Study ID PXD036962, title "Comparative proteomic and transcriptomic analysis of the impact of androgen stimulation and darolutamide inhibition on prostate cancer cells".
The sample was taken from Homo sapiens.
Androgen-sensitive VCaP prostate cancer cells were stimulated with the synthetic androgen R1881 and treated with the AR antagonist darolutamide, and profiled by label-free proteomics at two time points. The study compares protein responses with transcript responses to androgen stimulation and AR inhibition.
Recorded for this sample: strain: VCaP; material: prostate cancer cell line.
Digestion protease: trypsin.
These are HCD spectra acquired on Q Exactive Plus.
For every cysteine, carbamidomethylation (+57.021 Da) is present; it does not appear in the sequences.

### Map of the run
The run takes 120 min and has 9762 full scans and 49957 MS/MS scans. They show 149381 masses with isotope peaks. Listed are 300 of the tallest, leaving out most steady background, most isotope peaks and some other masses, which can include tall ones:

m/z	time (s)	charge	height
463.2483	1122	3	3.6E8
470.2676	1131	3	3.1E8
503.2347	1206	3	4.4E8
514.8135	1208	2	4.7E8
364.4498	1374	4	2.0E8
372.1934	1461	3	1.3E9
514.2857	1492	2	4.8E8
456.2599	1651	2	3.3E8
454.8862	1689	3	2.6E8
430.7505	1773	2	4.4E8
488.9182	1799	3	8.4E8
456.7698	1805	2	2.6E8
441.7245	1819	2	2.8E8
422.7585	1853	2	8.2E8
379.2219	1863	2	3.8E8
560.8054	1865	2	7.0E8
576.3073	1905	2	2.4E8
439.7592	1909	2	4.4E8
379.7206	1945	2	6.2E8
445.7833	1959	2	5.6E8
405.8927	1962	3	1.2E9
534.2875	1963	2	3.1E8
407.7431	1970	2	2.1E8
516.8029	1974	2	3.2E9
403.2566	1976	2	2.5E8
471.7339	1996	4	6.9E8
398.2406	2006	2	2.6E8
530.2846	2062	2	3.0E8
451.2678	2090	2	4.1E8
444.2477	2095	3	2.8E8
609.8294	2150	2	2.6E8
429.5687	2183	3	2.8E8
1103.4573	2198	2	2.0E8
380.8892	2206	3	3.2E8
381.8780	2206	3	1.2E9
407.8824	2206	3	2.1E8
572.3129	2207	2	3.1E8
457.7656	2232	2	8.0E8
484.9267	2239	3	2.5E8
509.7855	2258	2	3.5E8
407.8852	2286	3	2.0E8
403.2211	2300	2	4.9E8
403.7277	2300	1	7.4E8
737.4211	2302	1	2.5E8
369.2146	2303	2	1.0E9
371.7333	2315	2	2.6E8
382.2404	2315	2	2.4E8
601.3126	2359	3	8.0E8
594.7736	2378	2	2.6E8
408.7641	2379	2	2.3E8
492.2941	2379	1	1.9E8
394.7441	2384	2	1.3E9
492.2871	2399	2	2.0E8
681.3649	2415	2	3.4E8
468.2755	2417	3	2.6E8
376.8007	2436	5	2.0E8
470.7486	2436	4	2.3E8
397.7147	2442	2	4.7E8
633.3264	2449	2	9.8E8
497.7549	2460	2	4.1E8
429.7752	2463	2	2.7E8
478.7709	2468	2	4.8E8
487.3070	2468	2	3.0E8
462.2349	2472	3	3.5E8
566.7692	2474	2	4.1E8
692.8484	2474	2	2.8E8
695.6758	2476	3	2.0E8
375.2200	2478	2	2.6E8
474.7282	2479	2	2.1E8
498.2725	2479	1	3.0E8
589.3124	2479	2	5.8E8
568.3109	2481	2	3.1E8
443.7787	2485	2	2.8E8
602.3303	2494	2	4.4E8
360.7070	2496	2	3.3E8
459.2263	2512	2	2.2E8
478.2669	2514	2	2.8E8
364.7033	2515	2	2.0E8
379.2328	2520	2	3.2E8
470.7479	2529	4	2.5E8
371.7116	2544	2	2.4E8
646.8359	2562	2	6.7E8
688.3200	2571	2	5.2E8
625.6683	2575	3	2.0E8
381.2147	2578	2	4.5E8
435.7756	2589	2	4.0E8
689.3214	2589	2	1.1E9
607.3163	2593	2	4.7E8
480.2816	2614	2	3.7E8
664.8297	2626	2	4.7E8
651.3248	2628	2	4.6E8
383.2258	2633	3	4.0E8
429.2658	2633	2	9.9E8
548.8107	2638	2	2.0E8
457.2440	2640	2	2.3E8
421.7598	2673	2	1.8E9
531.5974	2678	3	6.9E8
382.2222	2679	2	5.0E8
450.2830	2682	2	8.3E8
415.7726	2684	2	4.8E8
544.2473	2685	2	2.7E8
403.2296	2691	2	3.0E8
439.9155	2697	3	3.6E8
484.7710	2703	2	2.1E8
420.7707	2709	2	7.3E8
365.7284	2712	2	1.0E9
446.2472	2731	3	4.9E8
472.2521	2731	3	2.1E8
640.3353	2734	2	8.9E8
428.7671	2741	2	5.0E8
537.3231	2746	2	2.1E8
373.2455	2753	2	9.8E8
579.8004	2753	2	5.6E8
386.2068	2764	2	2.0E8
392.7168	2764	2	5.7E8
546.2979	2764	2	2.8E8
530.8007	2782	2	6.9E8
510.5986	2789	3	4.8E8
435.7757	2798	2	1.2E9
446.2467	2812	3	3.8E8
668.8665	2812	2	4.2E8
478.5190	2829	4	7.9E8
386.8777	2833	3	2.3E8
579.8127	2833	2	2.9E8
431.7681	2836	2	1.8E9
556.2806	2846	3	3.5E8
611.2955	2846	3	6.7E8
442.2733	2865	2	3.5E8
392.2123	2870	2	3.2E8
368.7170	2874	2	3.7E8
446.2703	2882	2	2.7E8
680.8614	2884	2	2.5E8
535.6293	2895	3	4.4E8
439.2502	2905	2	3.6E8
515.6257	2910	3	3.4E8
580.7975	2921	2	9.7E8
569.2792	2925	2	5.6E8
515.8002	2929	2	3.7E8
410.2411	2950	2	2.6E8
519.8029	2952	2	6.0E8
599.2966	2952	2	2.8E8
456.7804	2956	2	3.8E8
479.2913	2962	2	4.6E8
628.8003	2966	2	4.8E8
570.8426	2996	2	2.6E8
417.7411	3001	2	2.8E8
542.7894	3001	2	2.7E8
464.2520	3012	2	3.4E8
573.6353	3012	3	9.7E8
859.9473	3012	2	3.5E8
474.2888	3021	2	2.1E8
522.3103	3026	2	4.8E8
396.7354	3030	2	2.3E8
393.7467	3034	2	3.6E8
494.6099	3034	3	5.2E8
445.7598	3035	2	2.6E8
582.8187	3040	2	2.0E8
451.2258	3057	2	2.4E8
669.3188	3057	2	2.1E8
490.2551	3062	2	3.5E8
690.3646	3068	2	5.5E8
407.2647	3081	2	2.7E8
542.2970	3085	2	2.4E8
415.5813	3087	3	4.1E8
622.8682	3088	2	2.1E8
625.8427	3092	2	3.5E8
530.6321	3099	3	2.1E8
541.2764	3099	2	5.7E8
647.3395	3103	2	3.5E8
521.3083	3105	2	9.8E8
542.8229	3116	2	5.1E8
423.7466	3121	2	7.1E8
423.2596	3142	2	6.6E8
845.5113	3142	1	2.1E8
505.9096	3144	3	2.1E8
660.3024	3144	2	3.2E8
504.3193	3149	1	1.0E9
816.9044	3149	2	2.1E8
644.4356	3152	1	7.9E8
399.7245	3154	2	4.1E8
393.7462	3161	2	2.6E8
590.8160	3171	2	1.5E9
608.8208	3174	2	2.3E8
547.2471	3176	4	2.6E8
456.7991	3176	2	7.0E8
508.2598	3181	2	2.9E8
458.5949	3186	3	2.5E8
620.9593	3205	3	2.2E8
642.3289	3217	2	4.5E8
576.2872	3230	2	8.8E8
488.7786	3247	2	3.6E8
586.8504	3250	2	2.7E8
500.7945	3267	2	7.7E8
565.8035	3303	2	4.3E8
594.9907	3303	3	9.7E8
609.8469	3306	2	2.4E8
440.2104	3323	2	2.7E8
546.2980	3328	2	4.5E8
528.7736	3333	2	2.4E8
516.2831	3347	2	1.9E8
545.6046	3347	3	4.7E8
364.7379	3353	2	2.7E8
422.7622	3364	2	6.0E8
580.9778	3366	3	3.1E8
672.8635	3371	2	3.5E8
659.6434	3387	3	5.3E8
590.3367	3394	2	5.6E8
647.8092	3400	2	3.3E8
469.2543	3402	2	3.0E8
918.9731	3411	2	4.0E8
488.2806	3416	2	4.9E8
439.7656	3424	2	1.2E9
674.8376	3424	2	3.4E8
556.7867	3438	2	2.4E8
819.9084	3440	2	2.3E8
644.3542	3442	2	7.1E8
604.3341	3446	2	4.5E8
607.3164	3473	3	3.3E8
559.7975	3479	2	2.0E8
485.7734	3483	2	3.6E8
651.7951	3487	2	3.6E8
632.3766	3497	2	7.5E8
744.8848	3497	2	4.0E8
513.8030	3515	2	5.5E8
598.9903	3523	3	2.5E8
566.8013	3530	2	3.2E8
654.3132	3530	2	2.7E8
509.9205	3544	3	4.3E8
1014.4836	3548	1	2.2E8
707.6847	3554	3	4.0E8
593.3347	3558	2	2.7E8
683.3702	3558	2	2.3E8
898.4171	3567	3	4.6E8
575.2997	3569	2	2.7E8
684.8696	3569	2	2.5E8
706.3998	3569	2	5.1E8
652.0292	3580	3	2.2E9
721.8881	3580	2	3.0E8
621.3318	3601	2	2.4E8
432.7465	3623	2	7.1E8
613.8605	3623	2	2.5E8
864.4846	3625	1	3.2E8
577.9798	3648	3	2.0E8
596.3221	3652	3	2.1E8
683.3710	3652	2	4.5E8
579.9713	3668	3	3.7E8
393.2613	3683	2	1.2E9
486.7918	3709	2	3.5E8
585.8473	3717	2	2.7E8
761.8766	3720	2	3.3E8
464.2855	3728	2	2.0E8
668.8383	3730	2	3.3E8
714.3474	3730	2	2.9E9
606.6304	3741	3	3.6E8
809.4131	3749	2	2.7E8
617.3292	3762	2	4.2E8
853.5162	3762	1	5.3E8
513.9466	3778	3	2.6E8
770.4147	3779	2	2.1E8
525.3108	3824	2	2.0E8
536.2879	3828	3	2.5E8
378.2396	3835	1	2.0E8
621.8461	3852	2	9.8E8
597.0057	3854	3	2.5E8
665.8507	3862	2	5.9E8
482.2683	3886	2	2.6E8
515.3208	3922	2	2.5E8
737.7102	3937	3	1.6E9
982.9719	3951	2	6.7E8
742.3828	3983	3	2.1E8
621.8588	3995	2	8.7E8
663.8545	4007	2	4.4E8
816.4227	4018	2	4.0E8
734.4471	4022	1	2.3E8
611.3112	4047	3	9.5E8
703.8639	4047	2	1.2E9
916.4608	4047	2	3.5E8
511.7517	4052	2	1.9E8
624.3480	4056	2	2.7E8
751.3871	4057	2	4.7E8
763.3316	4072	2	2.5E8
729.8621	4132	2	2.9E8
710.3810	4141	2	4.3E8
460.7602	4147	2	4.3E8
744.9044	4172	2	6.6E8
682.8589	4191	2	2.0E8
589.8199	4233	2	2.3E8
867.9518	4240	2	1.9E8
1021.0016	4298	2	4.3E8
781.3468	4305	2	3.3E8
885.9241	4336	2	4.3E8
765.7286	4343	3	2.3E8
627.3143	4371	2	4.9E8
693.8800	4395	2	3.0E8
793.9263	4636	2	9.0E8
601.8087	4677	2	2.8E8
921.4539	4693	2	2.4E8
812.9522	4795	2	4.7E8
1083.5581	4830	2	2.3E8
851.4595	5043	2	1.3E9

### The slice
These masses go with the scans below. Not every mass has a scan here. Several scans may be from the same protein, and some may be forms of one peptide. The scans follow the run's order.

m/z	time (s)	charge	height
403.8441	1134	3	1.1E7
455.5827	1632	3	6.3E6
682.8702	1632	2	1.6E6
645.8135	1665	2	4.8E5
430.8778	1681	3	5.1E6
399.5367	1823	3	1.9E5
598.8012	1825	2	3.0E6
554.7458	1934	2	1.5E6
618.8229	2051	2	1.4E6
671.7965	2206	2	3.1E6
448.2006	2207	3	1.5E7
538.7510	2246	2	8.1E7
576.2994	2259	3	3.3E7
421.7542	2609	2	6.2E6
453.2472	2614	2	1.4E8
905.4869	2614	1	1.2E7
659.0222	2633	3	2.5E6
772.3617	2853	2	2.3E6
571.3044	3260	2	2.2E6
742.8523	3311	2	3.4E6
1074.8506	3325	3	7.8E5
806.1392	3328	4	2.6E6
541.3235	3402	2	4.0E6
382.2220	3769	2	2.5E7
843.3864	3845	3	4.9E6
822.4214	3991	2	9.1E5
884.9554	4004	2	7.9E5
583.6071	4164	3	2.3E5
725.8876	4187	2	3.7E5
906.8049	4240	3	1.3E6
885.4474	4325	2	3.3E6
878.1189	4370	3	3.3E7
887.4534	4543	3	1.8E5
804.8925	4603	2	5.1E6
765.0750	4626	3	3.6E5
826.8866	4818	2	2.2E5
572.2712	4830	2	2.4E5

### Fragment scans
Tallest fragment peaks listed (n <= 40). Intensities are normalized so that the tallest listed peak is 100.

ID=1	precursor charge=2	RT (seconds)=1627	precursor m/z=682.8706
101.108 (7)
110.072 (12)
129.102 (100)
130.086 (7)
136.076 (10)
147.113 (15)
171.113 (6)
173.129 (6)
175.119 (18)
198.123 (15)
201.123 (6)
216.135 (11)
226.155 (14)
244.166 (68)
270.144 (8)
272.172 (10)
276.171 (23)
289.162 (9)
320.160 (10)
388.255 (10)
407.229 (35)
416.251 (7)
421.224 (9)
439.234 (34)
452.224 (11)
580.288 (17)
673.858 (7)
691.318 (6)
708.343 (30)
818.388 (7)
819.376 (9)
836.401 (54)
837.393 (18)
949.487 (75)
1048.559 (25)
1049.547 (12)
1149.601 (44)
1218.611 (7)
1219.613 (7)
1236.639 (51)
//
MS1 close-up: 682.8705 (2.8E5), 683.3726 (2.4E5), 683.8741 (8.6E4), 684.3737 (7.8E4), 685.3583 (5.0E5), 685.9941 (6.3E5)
Peak annotations: y7 (949.487); y6 (836.401); y10 (1236.639); y9 (1149.601); y5 (708.343); y8 (1048.559); y1 (175.119); y4 (580.288); b2-H2O (198.123); y3 (452.224); b2 (216.135); a4 (388.255); Imm-Y (136.076); y6-NH3 (819.376); y2 (289.162); b4 (416.251); y10-NH3 (1219.613); a1 (101.108); parent-H2O 2+ (673.858); int(TV-CO) (173.129); y5-NH3 (691.318); int(TV) (201.123)
Candidate peptides:
- KSTVLQQQYNR (0.99)
Protein: Talin-1 (TLN1, Q9Y490)

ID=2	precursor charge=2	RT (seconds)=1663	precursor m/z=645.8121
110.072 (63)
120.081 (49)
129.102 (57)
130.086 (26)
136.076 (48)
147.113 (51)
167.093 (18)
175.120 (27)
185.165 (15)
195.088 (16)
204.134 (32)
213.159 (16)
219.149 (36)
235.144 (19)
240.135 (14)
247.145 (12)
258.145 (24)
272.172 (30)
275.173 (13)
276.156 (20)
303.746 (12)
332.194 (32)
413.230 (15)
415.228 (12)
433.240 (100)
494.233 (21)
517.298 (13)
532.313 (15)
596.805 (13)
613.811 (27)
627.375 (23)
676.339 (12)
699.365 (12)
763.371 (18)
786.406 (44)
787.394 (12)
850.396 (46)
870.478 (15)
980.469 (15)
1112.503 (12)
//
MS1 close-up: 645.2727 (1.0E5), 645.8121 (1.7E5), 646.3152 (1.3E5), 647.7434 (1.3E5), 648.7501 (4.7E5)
Peak annotations: Imm-H (110.072); y1-H2O (129.102); y1 (147.113); Imm-F (120.081); y8 (850.396); y8-CH4SO (786.406); a2 (219.149); parent-CH4SO 2+ (613.811); y1-NH3 (130.086); y2-H2O (258.145); y9 2+ (494.233); y2 (276.156); y7 (763.371); b2 (247.145); y7-CH4SO (699.365); y6 (676.339)
Candidate peptides:
- VFGHSSGPM(+15.99)VEK (0.99)
Protein: FUN14 domain-containing protein 1 (FUNDC1, Q8IVP5)

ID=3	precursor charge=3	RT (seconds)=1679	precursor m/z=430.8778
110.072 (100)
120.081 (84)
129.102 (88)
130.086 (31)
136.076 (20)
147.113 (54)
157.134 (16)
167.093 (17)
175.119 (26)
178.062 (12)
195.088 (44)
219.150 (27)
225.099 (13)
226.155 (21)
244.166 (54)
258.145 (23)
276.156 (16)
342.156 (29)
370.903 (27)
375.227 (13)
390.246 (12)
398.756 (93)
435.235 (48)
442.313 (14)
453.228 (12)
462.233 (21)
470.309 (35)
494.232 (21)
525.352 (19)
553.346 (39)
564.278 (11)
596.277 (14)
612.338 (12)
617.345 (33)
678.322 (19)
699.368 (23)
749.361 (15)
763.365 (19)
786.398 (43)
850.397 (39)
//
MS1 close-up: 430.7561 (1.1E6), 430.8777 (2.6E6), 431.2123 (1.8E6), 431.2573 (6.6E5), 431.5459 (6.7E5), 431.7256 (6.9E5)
Same neutral mass as scan 2, at another charge and at about the same time. Recurring here: scan 2's y1, y2, y7, y8 and y9 2+.
Peak annotations: Imm-H (110.072); y1-H2O (129.102); Imm-F (120.081); y1 (147.113); y8-CH4SO (786.398); y8 (850.397); y1-NH3 (130.086); int(FGH) (342.156); a2 (219.150); y7-CH4SO (699.368); y2-H2O (258.145); y9-CH4SO 2+ (462.233); y9 2+ (494.232); y7 (763.365); y2 (276.156); y11 2+ (596.277); y3 (375.227); y6-CH4SO (612.338); y11-CH4SO 2+ (564.278)
Candidate peptides:
- VFGHSSGPM(+15.99)VEK (0.99)
Protein: FUN14 domain-containing protein 1 (FUNDC1, Q8IVP5)

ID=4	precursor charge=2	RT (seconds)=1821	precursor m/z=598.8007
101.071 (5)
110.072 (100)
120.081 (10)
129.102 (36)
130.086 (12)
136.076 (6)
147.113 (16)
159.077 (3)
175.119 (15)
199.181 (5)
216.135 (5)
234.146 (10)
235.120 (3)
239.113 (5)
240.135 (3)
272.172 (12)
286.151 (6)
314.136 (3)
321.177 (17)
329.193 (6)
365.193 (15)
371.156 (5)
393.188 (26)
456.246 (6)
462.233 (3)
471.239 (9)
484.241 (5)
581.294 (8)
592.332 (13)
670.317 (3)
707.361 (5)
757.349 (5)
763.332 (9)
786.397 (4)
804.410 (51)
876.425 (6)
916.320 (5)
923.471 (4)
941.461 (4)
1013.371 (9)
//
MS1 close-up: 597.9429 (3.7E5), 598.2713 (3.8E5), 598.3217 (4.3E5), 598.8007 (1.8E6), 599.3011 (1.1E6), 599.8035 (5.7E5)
Peak annotations: Imm-H (110.072); y8 (804.410); y1-H2O (129.102); b3 (393.188); y3 (321.177); y1 (147.113); a3 (365.193); y6 (592.332); y1-NH3 (130.086); y2 (234.146); b7 (763.332); y9 2+ (471.239); b8 (876.425); y2-H2O (216.135); y7 (707.361); int(PDTG) (371.156); Imm-Q (101.071); int(PDTGI) (484.241); y8-H2O (786.397); y9 (941.461); y9-H2O (923.471); int(TG) (159.077); y9-H2O 2+ (462.233); int(PDT) (314.136); int(HP) (235.120)
Candidate peptides:
- (+27.99)-QVHPDTGISSK (0.90)
Protein: Histone H2B type 1-D (H2BC5, P58876) (or a close relative)

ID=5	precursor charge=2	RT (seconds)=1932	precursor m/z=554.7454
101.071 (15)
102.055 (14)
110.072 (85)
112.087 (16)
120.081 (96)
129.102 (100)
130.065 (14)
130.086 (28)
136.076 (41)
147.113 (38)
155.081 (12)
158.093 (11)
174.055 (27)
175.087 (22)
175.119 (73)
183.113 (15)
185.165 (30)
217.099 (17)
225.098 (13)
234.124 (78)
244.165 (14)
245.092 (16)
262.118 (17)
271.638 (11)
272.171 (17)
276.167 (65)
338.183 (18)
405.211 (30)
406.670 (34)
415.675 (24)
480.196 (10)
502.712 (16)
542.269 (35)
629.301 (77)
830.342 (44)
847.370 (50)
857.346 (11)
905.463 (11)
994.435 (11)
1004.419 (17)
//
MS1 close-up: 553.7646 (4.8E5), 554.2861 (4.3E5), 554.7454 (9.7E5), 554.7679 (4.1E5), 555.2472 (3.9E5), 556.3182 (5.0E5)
Peak annotations: Imm-F (120.081); Imm-H (110.072); a2 (234.124); y5 (629.301); y1 (175.119); y2 (276.167); y6 (847.370); y6-NH3 (830.342); y4 (542.269); y3 (405.211); y6-NH3 2+ (415.675); b2 (262.118); Imm-R-NH3 (112.087); b2-NH3 (245.092); Imm-E (102.055); int(SH) (225.098); y1-NH3 (158.093); y4 2+ (271.638); y7 (994.435)
Candidate peptides:
- NFW(+31.99)SHETR (0.90)
Protein: DNA-dependent protein kinase catalytic subunit (PRKDC, P78527)

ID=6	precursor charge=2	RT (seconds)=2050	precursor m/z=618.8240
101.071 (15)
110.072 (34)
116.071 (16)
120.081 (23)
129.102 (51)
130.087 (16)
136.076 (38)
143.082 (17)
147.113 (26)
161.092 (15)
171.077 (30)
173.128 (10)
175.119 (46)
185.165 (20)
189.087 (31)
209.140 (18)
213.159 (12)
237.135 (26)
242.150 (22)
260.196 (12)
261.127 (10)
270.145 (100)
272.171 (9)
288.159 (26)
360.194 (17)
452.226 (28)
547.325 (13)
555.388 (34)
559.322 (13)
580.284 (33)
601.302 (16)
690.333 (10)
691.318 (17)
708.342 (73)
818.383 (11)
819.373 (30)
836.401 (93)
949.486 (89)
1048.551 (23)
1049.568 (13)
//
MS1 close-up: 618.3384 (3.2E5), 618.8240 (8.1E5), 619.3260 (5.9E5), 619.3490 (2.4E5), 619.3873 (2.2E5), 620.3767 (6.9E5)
Compared with scan 1, the neutral mass is about 128.09 Da lighter. Shared peaks include that scan's y1, y3, y4, y5, y6, y7 and y8. Moved by the same mass: that scan's b4 to 288.159 (b3 here).
Peak annotations: b3-H2O (270.145); y6 (836.401); y7 (949.486); y5 (708.342); y1 (175.119); Imm-Y (136.076); y4 (580.284); b2 (189.087); y6-NH3 (819.373); b2-H2O (171.077); y3 (452.226); b3 (288.159); y8 (1048.551); int(LQ) (242.150); int(VL-CO) (185.165); y5-NH3 (691.318); a2 (161.092); Imm-Q (101.071); int(VL) (213.159)
Candidate peptides:
- STVLQQQYNR (0.99)
Protein: Talin-1 (TLN1, Q9Y490)

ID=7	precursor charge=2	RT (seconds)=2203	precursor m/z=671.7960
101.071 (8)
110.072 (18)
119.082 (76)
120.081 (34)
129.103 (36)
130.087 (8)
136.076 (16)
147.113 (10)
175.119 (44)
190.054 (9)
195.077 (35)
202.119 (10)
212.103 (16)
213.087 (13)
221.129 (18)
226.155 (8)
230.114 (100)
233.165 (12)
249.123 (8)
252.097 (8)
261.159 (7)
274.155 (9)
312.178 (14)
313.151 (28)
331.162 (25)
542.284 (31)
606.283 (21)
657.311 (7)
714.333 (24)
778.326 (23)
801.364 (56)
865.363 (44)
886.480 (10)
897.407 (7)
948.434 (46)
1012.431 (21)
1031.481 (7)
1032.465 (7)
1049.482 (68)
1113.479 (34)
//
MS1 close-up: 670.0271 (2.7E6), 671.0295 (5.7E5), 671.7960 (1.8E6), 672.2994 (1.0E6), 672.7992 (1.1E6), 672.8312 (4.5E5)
Peak annotations: b2 (230.114); y9-CH4SO (1049.482); y7-CH4SO (801.364); y8-CH4SO (948.434); y7 (865.363); y1 (175.119); Imm-F (120.081); y9 (1113.479); y4-CH4SO (542.284); b3-H2O (313.151); b3 (331.162); y6-CH4SO (714.333); y6 (778.326); y8 (1012.431); y4 (606.283); int(TF-CO) (221.129); Imm-H (110.072); b2-H2O (212.103); y2 (312.178); b2-NH3 (213.087); a2 (202.119); int(TF) (249.123); Imm-Q (101.071); y5-CH4SO (657.311)
Candidate peptides:
- TQTFSGDFM(+15.99)HR (0.99)
Protein: Transmembrane protein 87A (TMEM87A, Q8NBN3)

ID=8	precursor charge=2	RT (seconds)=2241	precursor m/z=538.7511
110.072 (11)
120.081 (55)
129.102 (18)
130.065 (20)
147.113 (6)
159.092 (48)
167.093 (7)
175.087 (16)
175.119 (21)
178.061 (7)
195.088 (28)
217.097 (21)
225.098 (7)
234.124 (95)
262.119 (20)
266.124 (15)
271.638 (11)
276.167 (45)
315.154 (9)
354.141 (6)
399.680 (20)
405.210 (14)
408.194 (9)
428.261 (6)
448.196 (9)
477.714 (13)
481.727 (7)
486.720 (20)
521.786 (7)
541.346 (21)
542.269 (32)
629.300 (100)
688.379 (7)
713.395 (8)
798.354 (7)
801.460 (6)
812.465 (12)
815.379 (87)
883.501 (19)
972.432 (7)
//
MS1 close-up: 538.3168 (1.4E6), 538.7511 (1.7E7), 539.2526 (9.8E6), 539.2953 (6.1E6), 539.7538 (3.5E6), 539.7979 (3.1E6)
Compared with scan 5, the neutral mass is about 31.99 Da lighter. Recurring here: scan 5's b2, y1, y2, y3, y4, y4 2+ and y5. Shifted by that mass: that scan's y6 to 815.379.
Peak annotations: y5 (629.300); a2 (234.124); y6 (815.379); Imm-F (120.081); Imm-W (159.092); y2 (276.167); y4 (542.269); y1 (175.119); b2 (262.119); y6-NH3 2+ (399.680); y3 (405.210); Imm-H (110.072); y4 2+ (271.638); b3 (448.196); y5 2+ (315.154); y6 2+ (408.194); int(SH) (225.098); y6-NH3 (798.354); y7 2+ (481.727); int(SHE) (354.141)
Candidate peptides:
- NFWSHETR (0.99)
Protein: DNA-dependent protein kinase catalytic subunit (PRKDC, P78527)

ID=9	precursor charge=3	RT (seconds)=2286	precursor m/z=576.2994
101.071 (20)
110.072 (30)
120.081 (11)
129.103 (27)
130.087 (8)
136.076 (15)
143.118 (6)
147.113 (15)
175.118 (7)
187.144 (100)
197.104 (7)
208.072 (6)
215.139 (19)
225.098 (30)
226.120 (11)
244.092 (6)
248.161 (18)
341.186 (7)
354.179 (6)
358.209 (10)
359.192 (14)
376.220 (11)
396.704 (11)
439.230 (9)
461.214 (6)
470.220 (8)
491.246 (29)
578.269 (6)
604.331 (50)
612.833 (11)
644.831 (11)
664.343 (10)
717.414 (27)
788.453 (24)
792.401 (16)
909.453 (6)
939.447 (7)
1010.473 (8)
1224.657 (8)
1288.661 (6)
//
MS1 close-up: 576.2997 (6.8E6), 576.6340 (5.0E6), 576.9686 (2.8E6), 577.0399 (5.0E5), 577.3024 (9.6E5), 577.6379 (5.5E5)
Peak annotations: a2 (187.144); y5 (604.331); int(SH) (225.098); Imm-H (110.072); y4 (491.246); y1-H2O (129.103); y6 (717.414); y7 (788.453); Imm-Q (101.071); b2 (215.139); y2 (248.161); b7 (792.401); y1 (147.113); y3-NH3 (359.192); y11 2+ (644.831); y3 (376.220); b7 2+ (396.704); int(PQ) (226.120); y11-CH4SO 2+ (612.833); b6 (664.343); y3-H2O (358.209); b4 (439.230); y1-NH3 (130.087); y11-CH4SO (1224.657); b8 2+ (470.220); b9 (1010.473); int(SH-CO) (197.104); int(PQQ) (354.179); y11 (1288.661); int(DQ) (244.092); b8-H2O 2+ (461.214)
Candidate peptides:
- TLSHPQQM(+15.99)ALLDQTK (0.99)
Protein: Talin-1 (TLN1, Q9Y490)

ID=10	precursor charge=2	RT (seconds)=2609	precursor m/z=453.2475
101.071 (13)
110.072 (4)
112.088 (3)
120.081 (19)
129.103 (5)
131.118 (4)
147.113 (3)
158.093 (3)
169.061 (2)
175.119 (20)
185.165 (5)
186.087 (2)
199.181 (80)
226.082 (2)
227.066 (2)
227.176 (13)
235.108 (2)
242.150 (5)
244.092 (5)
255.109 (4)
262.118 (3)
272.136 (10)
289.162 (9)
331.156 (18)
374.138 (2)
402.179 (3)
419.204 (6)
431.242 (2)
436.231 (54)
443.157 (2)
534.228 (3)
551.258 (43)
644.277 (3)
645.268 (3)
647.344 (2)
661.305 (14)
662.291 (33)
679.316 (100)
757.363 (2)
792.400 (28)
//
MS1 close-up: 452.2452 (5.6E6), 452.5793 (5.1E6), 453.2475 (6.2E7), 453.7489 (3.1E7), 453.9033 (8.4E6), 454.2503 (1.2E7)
Peak annotations: y5 (679.316); a2 (199.181); y3 (436.231); y4 (551.258); y5-NH3 (662.291); y6 (792.400); y1 (175.119); Imm-F (120.081); y5-H2O 2+ (331.156); y5-H2O (661.305); b2 (227.176); Imm-Q (101.071); y2-NH3 (272.136); y2 (289.162); y3-NH3 (419.204); int(LQ) (242.150); int(QD) (244.092); y4-NH3 (534.228); y1-NH3 (158.093); Imm-R-NH3 (112.088); int(FN) (262.118)
Candidate peptides:
- LLQDFNR (0.99)
Protein: DNA-dependent protein kinase catalytic subunit (PRKDC, P78527)

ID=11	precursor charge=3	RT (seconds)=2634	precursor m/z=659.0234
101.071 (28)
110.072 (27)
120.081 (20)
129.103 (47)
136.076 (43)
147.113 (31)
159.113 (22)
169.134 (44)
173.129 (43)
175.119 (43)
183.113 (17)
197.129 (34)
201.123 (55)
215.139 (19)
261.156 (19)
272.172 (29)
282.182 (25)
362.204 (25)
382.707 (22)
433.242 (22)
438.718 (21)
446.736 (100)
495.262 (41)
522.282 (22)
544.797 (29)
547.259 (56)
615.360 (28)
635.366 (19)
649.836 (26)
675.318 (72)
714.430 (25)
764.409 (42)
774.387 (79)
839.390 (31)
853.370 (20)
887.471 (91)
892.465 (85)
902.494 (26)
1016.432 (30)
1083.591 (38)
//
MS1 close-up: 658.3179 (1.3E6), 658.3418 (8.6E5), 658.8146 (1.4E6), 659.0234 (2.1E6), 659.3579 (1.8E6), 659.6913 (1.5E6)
Peak annotations: b7 2+ (446.736); y8 (887.471); b7 (892.465); y7 (774.387); y6 (675.318); y5 (547.259); int(PV-CO) (169.134); y1 (175.119); b6 (764.409); b8 2+ (495.262); y10 (1083.591); int(PV) (197.129); b9 2+ (544.797); Imm-Q (101.071); Imm-H (110.072); b6 2+ (382.707); b4 (522.282); b5 (635.366)
Candidate peptides:
- HRDIIEQPVLVQGNSNR (0.99)
Protein: Protein MON2 homolog (MON2, Q7Z3U7)

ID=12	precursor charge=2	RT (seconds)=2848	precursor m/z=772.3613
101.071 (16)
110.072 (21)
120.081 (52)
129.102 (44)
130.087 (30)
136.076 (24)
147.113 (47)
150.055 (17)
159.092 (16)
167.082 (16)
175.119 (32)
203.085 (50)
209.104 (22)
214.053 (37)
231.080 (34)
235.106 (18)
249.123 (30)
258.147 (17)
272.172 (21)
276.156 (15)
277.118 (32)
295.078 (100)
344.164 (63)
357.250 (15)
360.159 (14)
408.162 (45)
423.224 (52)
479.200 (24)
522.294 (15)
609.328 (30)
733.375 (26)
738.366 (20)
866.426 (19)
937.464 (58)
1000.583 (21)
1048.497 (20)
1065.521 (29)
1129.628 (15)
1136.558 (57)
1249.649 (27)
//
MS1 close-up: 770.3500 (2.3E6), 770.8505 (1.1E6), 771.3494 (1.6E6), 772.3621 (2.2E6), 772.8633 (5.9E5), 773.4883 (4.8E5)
Peak annotations: b2 (295.078); b3-CH4SO (344.164); y8 (937.464); y10 (1136.558); Imm-F (120.081); y3 (423.224); y1 (147.113); b3 (408.162); y1-H2O (129.102); b2-CH4SO (231.080); int(FE) (277.118); y5 (609.328); y1-NH3 (130.087); int(FE-CO) (249.123); y9 (1065.521); y11 (1249.649); b4 (479.200); y9-NH3 (1048.497); y6 (738.366); y7 (866.426); y2-H2O (258.147); Imm-Q (101.071); y2 (276.156); y4 (522.294)
Candidate peptides:
- M(+15.99)M(+15.99)LAQAQESVFEK (0.99)
Protein: Rhophilin-2 (RHPN2, Q8IUC4)

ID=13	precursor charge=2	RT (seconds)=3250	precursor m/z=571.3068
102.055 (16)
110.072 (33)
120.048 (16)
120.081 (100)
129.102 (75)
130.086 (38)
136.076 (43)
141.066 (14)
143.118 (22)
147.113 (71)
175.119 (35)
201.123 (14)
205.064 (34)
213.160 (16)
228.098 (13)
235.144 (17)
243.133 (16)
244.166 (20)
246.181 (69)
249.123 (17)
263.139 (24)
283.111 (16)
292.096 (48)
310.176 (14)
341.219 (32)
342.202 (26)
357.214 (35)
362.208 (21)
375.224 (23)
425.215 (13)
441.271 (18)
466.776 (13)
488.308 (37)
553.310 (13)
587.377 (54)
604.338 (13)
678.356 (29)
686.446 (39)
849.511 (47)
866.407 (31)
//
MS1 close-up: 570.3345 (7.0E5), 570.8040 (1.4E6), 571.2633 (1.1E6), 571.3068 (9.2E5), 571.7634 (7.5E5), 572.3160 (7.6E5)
Peak annotations: nothing assigned
Candidate peptides: not identified
Some peaks fit a peptide that may have been co-isolated: SGM(+15.99)YVVIEVK (2+), giving y1 (147.113); y2 (246.181); b3 (292.096); y3 (375.224); y4 (488.308); y5 (587.377); y6 (686.446); y7 (849.511)

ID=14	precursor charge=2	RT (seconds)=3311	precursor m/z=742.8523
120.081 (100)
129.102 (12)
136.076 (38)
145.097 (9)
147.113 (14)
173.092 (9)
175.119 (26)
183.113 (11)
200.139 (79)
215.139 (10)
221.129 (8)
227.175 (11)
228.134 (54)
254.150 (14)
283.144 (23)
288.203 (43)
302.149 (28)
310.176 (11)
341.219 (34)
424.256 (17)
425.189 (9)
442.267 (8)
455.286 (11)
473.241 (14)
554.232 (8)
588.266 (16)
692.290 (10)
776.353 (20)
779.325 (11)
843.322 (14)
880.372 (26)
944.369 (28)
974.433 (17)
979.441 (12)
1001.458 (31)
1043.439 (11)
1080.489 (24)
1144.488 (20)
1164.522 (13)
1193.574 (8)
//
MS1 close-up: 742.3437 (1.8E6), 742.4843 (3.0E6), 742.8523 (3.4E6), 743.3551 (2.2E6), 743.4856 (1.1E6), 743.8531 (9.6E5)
Peak annotations: a2 (200.139); b2 (228.134); b3 (341.219); y8 (944.369); y8-CH4SO (880.372); y10-CH4SO (1080.489); y10 (1144.488); b4-H2O (424.256); y1 (147.113); y7 (843.322); y1-H2O (129.102); y9-CH4SO (979.441); y7-CH4SO (779.325); y9 (1043.439); y6-CH4SO (692.290); y3 (425.189); y4 (554.232); y11-CH4SO (1193.574); b4 (442.267)
Candidate peptides:
- NLLTVTSSDEMM(+15.99)K (0.55)
- NLLTVTSSDEM(+15.99)MK (0.45)
Same sequence; the site is what is uncertain.
Protein: DNA-dependent protein kinase catalytic subunit (PRKDC, P78527)

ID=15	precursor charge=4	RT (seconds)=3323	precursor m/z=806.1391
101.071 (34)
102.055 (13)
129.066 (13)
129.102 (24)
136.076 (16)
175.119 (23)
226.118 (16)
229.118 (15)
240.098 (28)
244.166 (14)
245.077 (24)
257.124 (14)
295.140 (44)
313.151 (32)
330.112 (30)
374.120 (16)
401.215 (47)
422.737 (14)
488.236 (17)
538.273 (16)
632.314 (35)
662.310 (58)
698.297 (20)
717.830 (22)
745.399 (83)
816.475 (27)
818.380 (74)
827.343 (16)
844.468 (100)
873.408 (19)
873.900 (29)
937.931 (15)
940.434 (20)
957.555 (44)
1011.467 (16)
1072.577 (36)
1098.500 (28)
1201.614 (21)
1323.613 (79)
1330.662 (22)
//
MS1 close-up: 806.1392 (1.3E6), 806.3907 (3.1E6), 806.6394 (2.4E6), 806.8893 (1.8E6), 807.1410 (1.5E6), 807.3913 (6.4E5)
Peak annotations: b8 (844.468); b7 (745.399); y11 (1323.613); y14 2+ (818.380); y11 2+ (662.310); y3 (401.215); int(QPS-H2O) (295.140); b9 (957.555); b10 (1072.577); b6 (632.314); Imm-Q (101.071); int(QPS) (313.151); y15-NH3 2+ (873.900); y9 (1098.500); a8 (816.475); int(DE) (245.077); y1 (175.119); y12-NH3 2+ (717.830); b12 (1330.662); b11 (1201.614); y5 (698.297); y7 (940.434); y15-H2O 2+ (873.408); y6 (827.343); int(QP) (226.118); y4 (538.273); y8 (1011.467); Imm-Y (136.076); int(DEE) (374.120); int(LD) (229.118); y16-NH3 2+ (937.931); int(QQ) (257.124); b8 2+ (422.737); Imm-E (102.055)
Candidate peptides:
- RGPTGYLVLDEEQQPSQPQSALECHPER (0.99)
Protein: Androgen receptor (AR, P10275)

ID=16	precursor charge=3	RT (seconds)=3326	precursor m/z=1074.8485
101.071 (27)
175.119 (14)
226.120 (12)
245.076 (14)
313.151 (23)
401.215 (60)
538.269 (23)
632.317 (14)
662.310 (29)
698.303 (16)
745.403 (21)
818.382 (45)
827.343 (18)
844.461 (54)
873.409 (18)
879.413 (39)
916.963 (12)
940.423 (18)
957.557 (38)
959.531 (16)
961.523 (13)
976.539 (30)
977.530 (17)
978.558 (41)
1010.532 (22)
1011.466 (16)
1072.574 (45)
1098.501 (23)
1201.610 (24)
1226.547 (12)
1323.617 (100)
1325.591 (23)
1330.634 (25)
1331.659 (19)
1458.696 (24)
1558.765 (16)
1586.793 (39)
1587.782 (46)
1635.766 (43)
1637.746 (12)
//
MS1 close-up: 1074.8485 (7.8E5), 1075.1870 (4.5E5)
Peak annotations: y11 (1323.617); y3 (401.215); b8 (844.461); y14 2+ (818.382); b10 (1072.574); y14 (1635.766); b14 (1586.793); b9 (957.557); y11 2+ (662.310); Imm-Q (101.071); b11 (1201.610); b13 (1458.696); int(QPS) (313.151); y9 (1098.501); y4 (538.269); b7 (745.403); y15-H2O 2+ (873.409); y6 (827.343); y7 (940.423); y8 (1011.466); y5 (698.303); int(DE) (245.076); b6 (632.317); y1 (175.119); y10 (1226.547); b5-H2O 2+ (226.120)
Candidate peptides:
- RGPTGYLVLDEEQQPSQPQSALECHPER with an M+1 precursor (0.80)
- RGPTGYLVLDEEQQ(+0.98)PSQPQSALECHPER (0.15)
Deamidation and a 13C precursor both add about 1 Da.
Protein: Androgen receptor (AR, P10275)

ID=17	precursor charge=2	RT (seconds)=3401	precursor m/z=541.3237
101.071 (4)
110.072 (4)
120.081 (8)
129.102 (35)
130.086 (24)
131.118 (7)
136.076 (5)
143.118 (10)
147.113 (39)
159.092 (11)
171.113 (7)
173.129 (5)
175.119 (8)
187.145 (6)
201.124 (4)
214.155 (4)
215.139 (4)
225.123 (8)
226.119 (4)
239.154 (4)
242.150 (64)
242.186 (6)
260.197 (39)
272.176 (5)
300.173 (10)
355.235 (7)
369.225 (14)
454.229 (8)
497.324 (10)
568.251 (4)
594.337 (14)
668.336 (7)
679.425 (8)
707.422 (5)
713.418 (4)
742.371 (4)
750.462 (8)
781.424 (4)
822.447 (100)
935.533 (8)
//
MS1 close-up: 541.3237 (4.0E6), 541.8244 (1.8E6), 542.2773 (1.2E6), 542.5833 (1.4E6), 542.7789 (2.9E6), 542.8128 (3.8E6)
Peak annotations: b7 (822.447); int(QI) (242.150); y2 (260.197); y1 (147.113); y1-H2O (129.102); y1-NH3 (130.086); b3 (369.225); b5 (594.337); y5-NH3 2+ (300.173); a6 (679.425); b8 (935.533); int(PQID) (454.229); y2-H2O (242.186); b6 (707.422); y6 (713.418); Imm-Q (101.071); int(PQ) (226.119); int(QI-CO) (214.155)
Candidate peptides:
- (+27.99)-AIRPQIDLK (0.80)
Protein: DNA-dependent protein kinase catalytic subunit (PRKDC, P78527), if the peptide is right

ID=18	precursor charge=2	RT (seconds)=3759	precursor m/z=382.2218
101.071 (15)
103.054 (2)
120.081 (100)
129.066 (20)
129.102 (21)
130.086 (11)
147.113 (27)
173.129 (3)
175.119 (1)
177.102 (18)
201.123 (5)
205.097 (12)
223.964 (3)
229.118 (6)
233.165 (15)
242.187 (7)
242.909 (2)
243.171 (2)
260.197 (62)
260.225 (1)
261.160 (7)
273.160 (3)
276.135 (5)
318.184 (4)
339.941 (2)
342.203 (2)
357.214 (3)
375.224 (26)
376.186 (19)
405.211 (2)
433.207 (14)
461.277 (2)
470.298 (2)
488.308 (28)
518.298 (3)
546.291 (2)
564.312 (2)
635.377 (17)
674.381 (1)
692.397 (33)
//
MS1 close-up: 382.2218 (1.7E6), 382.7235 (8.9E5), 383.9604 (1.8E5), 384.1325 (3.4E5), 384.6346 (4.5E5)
Peak annotations: Imm-F (120.081); y2 (260.197); y6 (692.397); y4 (488.308); y1 (147.113); y3 (375.224); y1-H2O (129.102); b2 (129.066); int(FLD) (376.186); int(GF-CO) (177.102); y5 (635.377); int(FL-CO) (233.165); a2 (101.071); int(GFLD) (433.207); int(GF) (205.097); y1-NH3 (130.086); int(FL) (261.160); y2-H2O (242.187); int(LD) (229.118); b3 (276.135); int(LD-CO) (201.123); int(GFL) (318.184); y3-H2O (357.214); y2-NH3 (243.171); int(LDL) (342.203); y4-H2O (470.298); y6-H2O (674.381)
Candidate peptides:
- AGFLDLK (0.99)
Protein: Talin-1 (TLN1, Q9Y490)

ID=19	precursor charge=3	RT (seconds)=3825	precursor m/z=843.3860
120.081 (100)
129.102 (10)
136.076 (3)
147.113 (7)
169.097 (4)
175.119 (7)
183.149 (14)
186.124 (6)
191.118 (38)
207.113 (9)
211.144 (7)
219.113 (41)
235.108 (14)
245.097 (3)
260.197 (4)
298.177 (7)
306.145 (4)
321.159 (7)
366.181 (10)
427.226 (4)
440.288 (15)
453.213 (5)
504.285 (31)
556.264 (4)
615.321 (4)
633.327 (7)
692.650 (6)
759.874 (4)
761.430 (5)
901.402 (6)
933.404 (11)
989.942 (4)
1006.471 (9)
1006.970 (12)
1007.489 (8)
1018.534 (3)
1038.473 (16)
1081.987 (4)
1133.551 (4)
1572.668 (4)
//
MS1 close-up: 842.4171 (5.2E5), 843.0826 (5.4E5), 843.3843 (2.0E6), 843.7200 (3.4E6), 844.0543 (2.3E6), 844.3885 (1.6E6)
Peak annotations: Imm-F (120.081); b2 (219.113); a2 (191.118); y4 (504.285); y17 2+ (1038.473); y4-CH4SO (440.288); int(PL-CO) (183.149); int(FS) (235.108); y17-CH4SO 2+ iso1 (1006.970); y15 2+ (933.404); y1-H2O (129.102); b3 (366.181); int(FS-CO) (207.113); y17-CH4SO 2+ (1006.471); int(SPL) (298.177); y5 (633.327); int(PL) (211.144); y1 (147.113); y15-CH4SO 2+ (901.402); y6 (761.430); b4 (453.213); y2 (260.197); int(AFS) (306.145); y9 (1133.551); y16 2+ (989.942); int(PLSEE) (556.264); y18 2+ (1081.987); y5-H2O (615.321); int(PM(+15.99)) (245.097)
Candidate peptides:
- FAFSPLSEEEEEDEQKEPM(+15.99)LK (0.99)
Protein: Transmembrane protein 87A (TMEM87A, Q8NBN3)

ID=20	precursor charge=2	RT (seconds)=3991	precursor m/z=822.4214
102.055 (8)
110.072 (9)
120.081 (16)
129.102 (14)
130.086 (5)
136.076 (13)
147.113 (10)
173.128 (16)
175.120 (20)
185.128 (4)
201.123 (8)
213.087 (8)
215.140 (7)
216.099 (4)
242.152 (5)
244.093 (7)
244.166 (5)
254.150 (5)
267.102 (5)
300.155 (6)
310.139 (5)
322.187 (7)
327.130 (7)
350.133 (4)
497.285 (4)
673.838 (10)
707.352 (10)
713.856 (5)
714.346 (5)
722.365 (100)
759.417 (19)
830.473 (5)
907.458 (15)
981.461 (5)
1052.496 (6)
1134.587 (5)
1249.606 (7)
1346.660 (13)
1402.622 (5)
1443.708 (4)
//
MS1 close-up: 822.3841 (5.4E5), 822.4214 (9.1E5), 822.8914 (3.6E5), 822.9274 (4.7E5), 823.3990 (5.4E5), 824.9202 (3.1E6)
Peak annotations: y12 2+ (722.365); y1 (175.120); a2 (173.128); Imm-F (120.081); y7 (907.458); y11 (1346.660); y5 (707.352); y11 2+ (673.838); b2 (201.123); Imm-E (102.055); int(PD) (213.087); y10 (1249.606); int(PDN) (327.130); y9 (1134.587); y12-NH3 2+ (713.856); int(PPD) (310.139); y12 (1443.708)
Candidate peptides:
- SIPPDNLSIQEFQR (0.90)
Protein: Protein MON2 homolog (MON2, Q7Z3U7)

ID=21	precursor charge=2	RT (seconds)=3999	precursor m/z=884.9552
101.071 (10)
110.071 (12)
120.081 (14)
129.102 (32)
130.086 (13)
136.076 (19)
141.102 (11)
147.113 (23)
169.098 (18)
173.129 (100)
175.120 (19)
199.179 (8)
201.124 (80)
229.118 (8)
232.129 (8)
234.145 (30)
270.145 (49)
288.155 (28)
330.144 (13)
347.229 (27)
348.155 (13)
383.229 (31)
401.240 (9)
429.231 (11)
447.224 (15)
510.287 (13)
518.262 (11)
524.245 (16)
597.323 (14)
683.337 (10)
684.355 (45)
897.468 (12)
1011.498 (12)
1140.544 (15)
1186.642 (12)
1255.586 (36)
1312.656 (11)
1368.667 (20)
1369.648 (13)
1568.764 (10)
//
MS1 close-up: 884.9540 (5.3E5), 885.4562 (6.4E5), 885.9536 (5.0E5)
Peak annotations: a2 (173.129); b2 (201.124); b3-H2O (270.145); y6 (684.355); y11 (1255.586); y1-H2O (129.102); b4-H2O (383.229); y2 (234.145); b3 (288.155); y3 (347.229); y1 (147.113); y12 (1368.667); Imm-Y (136.076); y10 (1140.544); y5 (597.323); y4 (510.287); y1-NH3 (130.086); y8 (897.468); y9 (1011.498); int(SLLD) (429.231); y14 (1568.764); b4 (401.240); int(LD) (229.118)
Candidate peptides:
- TVSLLDENNVSSYLSK (0.99)
Protein: DNA-dependent protein kinase catalytic subunit (PRKDC, P78527)

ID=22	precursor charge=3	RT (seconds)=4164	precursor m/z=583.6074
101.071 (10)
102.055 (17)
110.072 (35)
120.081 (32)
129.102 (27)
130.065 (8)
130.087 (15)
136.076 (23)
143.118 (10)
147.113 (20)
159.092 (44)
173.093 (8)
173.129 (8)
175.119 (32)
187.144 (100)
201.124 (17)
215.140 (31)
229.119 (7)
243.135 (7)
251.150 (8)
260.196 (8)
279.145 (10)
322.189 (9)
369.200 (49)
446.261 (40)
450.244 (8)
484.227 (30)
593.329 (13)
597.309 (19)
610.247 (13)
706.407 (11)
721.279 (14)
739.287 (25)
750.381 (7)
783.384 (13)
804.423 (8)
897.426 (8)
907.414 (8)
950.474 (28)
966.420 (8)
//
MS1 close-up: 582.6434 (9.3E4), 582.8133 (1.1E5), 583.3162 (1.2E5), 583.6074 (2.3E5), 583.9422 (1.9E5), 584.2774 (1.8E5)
Peak annotations: y3 (369.200); Imm-W (159.092); Imm-H (110.072); y1 (175.119); y4 (484.227); b6 (739.287); y5 (597.309); Imm-E (102.055); b6-H2O (721.279); b5 (610.247); y6 (783.384); b2 (279.145); y7 (897.426); b8 (966.420); a2 (251.150)
Candidate peptides:
- (+27.99)-LHTDDELNWLDHGR (0.85)
Protein: Talin-1 (TLN1, Q9Y490)

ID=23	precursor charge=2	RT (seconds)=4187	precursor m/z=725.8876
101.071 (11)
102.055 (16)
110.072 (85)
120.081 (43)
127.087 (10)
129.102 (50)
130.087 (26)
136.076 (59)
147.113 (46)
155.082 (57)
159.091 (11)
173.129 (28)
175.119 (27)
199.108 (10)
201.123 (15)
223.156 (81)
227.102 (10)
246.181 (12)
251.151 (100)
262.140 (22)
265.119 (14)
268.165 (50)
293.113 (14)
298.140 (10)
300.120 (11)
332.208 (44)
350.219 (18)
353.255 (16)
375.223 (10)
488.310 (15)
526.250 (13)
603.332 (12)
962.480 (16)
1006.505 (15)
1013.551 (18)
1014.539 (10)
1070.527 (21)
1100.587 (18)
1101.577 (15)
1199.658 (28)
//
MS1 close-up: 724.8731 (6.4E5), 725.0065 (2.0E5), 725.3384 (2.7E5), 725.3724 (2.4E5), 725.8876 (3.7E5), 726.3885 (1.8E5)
Peak annotations: b2 (155.082); y1-H2O (129.102); b3 (268.165); y1 (147.113); Imm-F (120.081); y1-NH3 (130.087); y9 (1070.527); y2 (246.181); a2 (127.087)
Candidate peptides:
- PGLLTNTM(+15.99)DVFVK (0.80)
Protein: DNA-dependent protein kinase catalytic subunit (PRKDC, P78527), if the peptide is right

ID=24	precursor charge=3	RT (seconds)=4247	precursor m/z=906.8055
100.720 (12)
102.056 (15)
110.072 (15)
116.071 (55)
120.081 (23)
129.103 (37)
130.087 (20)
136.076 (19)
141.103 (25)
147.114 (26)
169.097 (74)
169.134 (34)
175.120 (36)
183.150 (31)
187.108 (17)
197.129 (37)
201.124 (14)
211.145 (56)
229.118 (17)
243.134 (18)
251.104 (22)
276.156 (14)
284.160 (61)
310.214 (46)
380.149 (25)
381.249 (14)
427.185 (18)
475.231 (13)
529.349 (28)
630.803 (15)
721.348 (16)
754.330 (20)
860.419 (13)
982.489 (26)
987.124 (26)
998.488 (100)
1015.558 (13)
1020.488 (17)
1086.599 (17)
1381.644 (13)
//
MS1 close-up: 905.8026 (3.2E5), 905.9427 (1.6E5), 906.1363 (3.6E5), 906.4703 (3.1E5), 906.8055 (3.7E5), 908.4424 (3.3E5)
Peak annotations: nothing assigned
Candidate peptides: unidentified

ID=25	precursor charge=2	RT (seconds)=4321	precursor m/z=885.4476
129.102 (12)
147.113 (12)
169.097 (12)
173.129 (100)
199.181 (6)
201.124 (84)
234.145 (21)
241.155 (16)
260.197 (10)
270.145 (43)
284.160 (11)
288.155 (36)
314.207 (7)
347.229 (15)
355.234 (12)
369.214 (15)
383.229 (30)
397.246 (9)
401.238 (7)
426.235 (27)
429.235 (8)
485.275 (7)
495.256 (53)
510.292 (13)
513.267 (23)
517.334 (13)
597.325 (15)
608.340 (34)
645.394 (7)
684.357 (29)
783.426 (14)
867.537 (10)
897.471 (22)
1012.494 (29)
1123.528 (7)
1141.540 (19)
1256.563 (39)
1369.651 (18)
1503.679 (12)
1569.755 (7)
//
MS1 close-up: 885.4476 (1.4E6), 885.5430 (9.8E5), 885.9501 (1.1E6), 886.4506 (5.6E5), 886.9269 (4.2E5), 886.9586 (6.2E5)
Against scan 21, this peptide measures about 0.98 Da heavier. Shared peaks include scan 21's b4, y1, y2, y3, y4, y5, y6 and y8. Shifted by that mass: that scan's y9 to 1012.494, y10 to 1141.540, y11 to 1256.563, y12 to 1369.651, y14 to 1569.755.
Peak annotations: a2 (173.129); b2 (201.124); b3-H2O (270.145); y11 (1256.563); b3 (288.155); b4-H2O (383.229); y6 (684.357); y9 (1012.494); y8 (897.471); y2 (234.145); y10 (1141.540); y12 (1369.651); y3 (347.229); y5 (597.325); y7 (783.426); y4 (510.292); y1 (147.113); y1-H2O (129.102); int(SLLD) (429.235); y14 (1569.755); b4 (401.238); y10-H2O (1123.528); int(SLL) (314.207)
Candidate peptides:
- TVSLLDEN(+0.98)NVSSYLSK (0.90)
- TVSLLDENN(+0.98)VSSYLSK (0.05)
Same sequence; the site is what is uncertain.
Protein: DNA-dependent protein kinase catalytic subunit (PRKDC, P78527)

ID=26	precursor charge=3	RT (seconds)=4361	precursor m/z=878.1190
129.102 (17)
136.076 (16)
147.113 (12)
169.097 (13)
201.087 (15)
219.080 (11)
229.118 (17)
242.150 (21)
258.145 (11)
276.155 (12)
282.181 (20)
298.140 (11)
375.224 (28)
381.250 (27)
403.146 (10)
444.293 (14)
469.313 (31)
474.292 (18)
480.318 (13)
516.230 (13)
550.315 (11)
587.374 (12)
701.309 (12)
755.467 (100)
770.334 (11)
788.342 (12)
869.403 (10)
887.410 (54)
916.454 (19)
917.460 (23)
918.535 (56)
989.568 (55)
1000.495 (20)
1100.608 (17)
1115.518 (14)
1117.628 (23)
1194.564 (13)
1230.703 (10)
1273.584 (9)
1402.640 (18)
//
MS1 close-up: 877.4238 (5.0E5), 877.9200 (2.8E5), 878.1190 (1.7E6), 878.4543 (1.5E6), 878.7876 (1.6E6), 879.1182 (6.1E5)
Peak annotations: y7 (755.467); y8 (918.535); y9 (989.568); b8 (887.410); y3 (375.224); int(PALV) (381.250); y10 (1117.628); int(LQ) (242.150); int(PAL) (282.181); b9 (1000.495); b13 (1402.640); y4 (474.292); y1-H2O (129.102); int(ID) (229.118); y10-NH3 (1100.608); Imm-Y (136.076); int(AE) (201.087); b10 (1115.518); int(PA) (169.097); int(PALVV) (480.318); b4 (516.230); y5 (587.374); b7 (788.342); b6 (701.309); y2 (276.155); y1 (147.113); b2 (258.145); b7-H2O (770.334); y10-H2O 2+ (550.315); y11 (1230.703); int(DSAE) (403.146); b8-H2O (869.403); b12 (1273.584)
Candidate peptides:
- KEEENASVIDSAELQAYPALVVEK (0.99)
Protein: DNA-dependent protein kinase catalytic subunit (PRKDC, P78527)

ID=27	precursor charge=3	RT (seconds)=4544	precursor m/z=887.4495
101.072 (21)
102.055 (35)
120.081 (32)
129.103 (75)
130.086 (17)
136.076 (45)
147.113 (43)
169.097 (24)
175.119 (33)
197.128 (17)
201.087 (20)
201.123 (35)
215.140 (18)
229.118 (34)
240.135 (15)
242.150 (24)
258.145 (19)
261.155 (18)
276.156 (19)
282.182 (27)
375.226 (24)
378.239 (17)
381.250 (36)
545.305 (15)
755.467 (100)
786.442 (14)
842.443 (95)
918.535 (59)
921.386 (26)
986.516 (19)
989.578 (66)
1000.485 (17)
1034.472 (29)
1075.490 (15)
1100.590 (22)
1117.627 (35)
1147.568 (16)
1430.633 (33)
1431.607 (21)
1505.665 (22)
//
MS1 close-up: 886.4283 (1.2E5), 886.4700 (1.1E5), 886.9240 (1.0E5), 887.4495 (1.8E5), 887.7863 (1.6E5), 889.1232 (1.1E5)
Peak annotations: y7 (755.467); y1-H2O (129.103); y9 (989.578); y8 (918.535); Imm-Y (136.076); y1 (147.113); int(PALV) (381.250); y10 (1117.627); Imm-E (102.055); int(ID-CO) (201.123); int(ID) (229.118); b13 (1430.633); int(PAL) (282.182); int(PA) (169.097); y3 (375.226); int(LQ) (242.150); y10-NH3 (1100.590); Imm-Q (101.072); int(AE) (201.087); b2 (258.145); y2 (276.156); b9 (1000.485); y1-NH3 (130.086); y7 2+ (378.239); b2-H2O (240.135)
Candidate peptides:
- KEEENASVIDS(+27.99)AELQAYPALVVEK (0.25)
- (+27.99)-KEEENASVIDSAELQAYPALVVEK (0.05)
Same sequence; the site is what is uncertain.
Protein: DNA-dependent protein kinase catalytic subunit (PRKDC, P78527), if the peptide is right

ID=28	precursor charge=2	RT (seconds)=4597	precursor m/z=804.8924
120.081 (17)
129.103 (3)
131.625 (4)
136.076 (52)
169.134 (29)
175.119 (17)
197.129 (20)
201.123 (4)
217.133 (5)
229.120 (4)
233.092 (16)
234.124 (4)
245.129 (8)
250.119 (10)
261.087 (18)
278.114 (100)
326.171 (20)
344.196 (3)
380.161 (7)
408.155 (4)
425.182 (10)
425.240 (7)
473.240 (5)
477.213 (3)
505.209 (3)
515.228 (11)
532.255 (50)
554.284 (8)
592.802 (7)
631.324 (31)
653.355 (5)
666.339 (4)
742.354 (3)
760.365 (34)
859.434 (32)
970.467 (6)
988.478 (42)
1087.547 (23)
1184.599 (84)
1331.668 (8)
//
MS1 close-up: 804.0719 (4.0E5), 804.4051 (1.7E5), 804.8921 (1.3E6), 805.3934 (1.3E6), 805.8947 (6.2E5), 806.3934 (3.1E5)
Peak annotations: b2 (278.114); y10 (1184.599); Imm-Y (136.076); y4 (532.255); y8 (988.478); y6 (760.365); y7 (859.434); y5 (631.324); int(PV-CO) (169.134); y9 (1087.547); int(PVE) (326.171); int(PV) (197.129); b2-NH3 (261.087); Imm-F (120.081); y1 (175.119); y4-NH3 (515.228); a2 (250.119); b3 (425.182); y11 (1331.668); int(FP) (245.129); int(PVEVE) (554.284); int(PVEV) (425.240); y10 2+ (592.802); y8-H2O (970.467); int(PVEVEV) (653.355); int(FP-CO) (217.133); int(FPVE) (473.240); b3-NH3 (408.155); y11 2+ (666.339); int(VE-CO) (201.123); int(VE) (229.120); int(FPV) (344.196); y6-H2O (742.354); b4-NH3 (505.209)
Candidate peptides:
- YNFPVEVEVPMER (0.99)
Protein: DNA-dependent protein kinase catalytic subunit (PRKDC, P78527)

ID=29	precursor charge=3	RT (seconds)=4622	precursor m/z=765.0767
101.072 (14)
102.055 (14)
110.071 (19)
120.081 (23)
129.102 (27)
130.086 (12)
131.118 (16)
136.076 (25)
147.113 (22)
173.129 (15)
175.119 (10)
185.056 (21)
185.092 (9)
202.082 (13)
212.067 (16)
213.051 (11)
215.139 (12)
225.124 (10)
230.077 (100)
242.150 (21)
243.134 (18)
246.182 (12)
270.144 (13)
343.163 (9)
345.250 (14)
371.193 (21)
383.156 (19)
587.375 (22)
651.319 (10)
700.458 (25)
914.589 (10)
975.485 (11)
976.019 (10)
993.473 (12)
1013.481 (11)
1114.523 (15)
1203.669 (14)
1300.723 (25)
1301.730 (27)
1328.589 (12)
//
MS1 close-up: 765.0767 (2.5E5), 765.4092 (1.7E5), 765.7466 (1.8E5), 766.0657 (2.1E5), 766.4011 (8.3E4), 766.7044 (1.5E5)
Peak annotations: b2 (230.077); y12 iso1 (1301.730); y1-H2O (129.102); y12 (1300.723); y6 (700.458); y5 (587.375); y1 (147.113); int(IQ) (242.150); b4-NH3 (383.156); Imm-H (110.071); int(LE) (243.134); b2-H2O (212.067); y3 2+ (173.129); Imm-Q (101.072); Imm-E (102.055); y3 (345.250); y11 (1203.669); a2 (202.082); int(TL) (215.139); y1-NH3 (130.086); y2 (246.182); b9 (993.473); b2-NH3 (213.051); y18 2+ (976.019); y8 (914.589); int(LE-H2O) (225.124); b3 (343.163); int(PS) (185.092)
Candidate peptides:
- DNLGIQHSQPSSDTLLLEVVK (0.99)
Protein: Neurobeachin-like protein 1 (NBEAL1, Q6ZS30)

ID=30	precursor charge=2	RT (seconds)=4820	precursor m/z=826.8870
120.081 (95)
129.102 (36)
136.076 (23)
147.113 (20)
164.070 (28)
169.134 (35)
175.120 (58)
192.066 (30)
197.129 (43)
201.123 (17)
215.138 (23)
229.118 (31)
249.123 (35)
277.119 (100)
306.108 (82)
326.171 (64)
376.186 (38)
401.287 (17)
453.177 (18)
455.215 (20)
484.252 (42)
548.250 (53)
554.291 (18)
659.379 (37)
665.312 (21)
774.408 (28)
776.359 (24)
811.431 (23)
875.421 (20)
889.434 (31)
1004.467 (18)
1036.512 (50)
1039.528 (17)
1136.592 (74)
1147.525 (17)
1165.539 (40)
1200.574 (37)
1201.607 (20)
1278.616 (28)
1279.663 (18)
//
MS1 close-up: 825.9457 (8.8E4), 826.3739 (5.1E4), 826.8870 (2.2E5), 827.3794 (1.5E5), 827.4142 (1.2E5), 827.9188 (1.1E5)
Peak annotations: Imm-F (120.081); b2 (306.108); y10-CH4SO (1136.592); int(PVE) (326.171); y1 (175.120); y4 (548.250); y4-CH4SO (484.252); b1 (192.066); a1 (164.070); y6 (776.359); y7-CH4SO (811.431); Imm-Y (136.076); y7 (875.421); b3 (453.177); y8 (1004.467)
Candidate peptides:
- (+27.99)-YNFPVEVEVPM(+15.99)ER (0.90)
Protein: DNA-dependent protein kinase catalytic subunit (PRKDC, P78527)

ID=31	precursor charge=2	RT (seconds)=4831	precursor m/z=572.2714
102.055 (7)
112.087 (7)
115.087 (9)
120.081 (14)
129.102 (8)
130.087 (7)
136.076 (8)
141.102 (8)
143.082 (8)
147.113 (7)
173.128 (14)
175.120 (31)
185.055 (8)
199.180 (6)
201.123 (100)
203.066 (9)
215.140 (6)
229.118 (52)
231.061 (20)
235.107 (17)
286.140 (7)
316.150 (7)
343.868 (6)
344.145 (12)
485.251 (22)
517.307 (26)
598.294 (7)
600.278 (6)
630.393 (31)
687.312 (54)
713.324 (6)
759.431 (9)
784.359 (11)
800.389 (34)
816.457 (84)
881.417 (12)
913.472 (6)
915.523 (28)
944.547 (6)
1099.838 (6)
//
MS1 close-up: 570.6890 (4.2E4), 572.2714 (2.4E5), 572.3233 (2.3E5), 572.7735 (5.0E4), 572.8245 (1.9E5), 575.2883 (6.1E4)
Peak annotations: y5 (687.312); y6 (800.389); y1 (175.120); y3 (485.251); b2 (231.061); Imm-F (120.081); b3 (344.145); a2 (203.066); Imm-Y (136.076); Imm-R-NH3 (112.087); a3 (316.150); y4 (600.278); y7 (913.472)
Candidate peptides:
- DDLLSDYFR (0.99)
Protein: Protein Daple (CCDC88C, Q9P219)
Probably co-isolated: DLVGELGTALR (2+), giving b2 (229.118); y5 (517.307); y6 (630.393); y7 (759.431); y8 (816.457); y9 (915.523)

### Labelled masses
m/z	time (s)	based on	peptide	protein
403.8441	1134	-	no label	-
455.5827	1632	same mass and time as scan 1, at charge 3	KSTVLQQQYNR	TLN1
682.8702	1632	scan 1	KSTVLQQQYNR	TLN1
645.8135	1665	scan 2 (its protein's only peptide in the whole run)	VFGHSSGPM(+15.99)VEK	FUNDC1 (rests on one peptide)
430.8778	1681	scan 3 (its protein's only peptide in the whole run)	VFGHSSGPM(+15.99)VEK	FUNDC1 (rests on one peptide)
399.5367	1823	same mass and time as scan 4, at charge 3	(+27.99)-QVHPDTGISSK	H2BC5 (or a close relative)
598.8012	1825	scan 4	(+27.99)-QVHPDTGISSK	H2BC5 (or a close relative)
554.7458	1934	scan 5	NFW(+31.99)SHETR	PRKDC
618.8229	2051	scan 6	STVLQQQYNR	TLN1
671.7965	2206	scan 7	TQTFSGDFM(+15.99)HR	TMEM87A
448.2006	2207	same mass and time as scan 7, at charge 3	TQTFSGDFM(+15.99)HR	TMEM87A
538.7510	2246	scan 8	NFWSHETR	PRKDC
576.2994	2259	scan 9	TLSHPQQM(+15.99)ALLDQTK	TLN1
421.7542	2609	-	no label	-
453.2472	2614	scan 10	LLQDFNR	PRKDC
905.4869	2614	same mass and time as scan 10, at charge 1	LLQDFNR	PRKDC
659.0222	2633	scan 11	HRDIIEQPVLVQGNSNR	MON2
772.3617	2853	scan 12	M(+15.99)M(+15.99)LAQAQESVFEK	RHPN2
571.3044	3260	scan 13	no label	-
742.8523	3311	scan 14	NLLTVTSSDEMM(+15.99)K (site uncertain)	PRKDC
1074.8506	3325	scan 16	RGPTGYLVLDEEQQPSQPQSALECHPER with an M+1 precursor (uncertain)	AR
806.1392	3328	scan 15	RGPTGYLVLDEEQQPSQPQSALECHPER	AR
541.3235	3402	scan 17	(+27.99)-AIRPQIDLK (uncertain)	PRKDC, if the peptide is right
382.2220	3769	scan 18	AGFLDLK	TLN1
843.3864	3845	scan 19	FAFSPLSEEEEEDEQKEPM(+15.99)LK	TMEM87A
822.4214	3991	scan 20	SIPPDNLSIQEFQR	MON2
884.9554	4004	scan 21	TVSLLDENNVSSYLSK	PRKDC
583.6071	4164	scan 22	(+27.99)-LHTDDELNWLDHGR	TLN1
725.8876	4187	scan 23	PGLLTNTM(+15.99)DVFVK (uncertain)	PRKDC, if the peptide is right
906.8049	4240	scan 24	no label	-
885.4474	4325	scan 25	TVSLLDEN(+0.98)NVSSYLSK (site uncertain)	PRKDC
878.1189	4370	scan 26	KEEENASVIDSAELQAYPALVVEK	PRKDC
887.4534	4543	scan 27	KEEENASVIDS(+27.99)AELQAYPALVVEK (only a guess)	PRKDC, if the peptide is right
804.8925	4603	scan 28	YNFPVEVEVPMER	PRKDC
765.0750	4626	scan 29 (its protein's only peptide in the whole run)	DNLGIQHSQPSSDTLLLEVVK	NBEAL1 (rests on one peptide)
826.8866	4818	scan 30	(+27.99)-YNFPVEVEVPM(+15.99)ER	PRKDC
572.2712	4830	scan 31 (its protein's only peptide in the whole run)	DDLLSDYFR	CCDC88C (rests on one peptide)

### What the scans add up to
- Scans 1, 6, 9, 18 and 22: 5 peptides of Talin-1 (TLN1, Q9Y490). These scans cover residues 165-178, 257-263, 428-438 and 1752-1766 of its 2541 residues.
- Scans 5, 8, 10, 14, 21, 25, 26, 28 and 30: 6 peptides of DNA-dependent protein kinase catalytic subunit (PRKDC, P78527). These scans cover residues 869-881, 1988-2000, 2523-2530, 2836-2842, 3303-3318 and 3426-3449 of its 4128 residues. Scans 17, 23 and 27 may belong here too.
- Scans 7 and 19: 2 peptides of Transmembrane protein 87A (TMEM87A, Q8NBN3). These scans cover residues 134-144 and 469-489 of its 555 residues.
- Scans 11 and 20: 2 peptides of Protein MON2 homolog (MON2, Q7Z3U7). These scans cover residues 187-203 and 1505-1518 of its 1717 residues.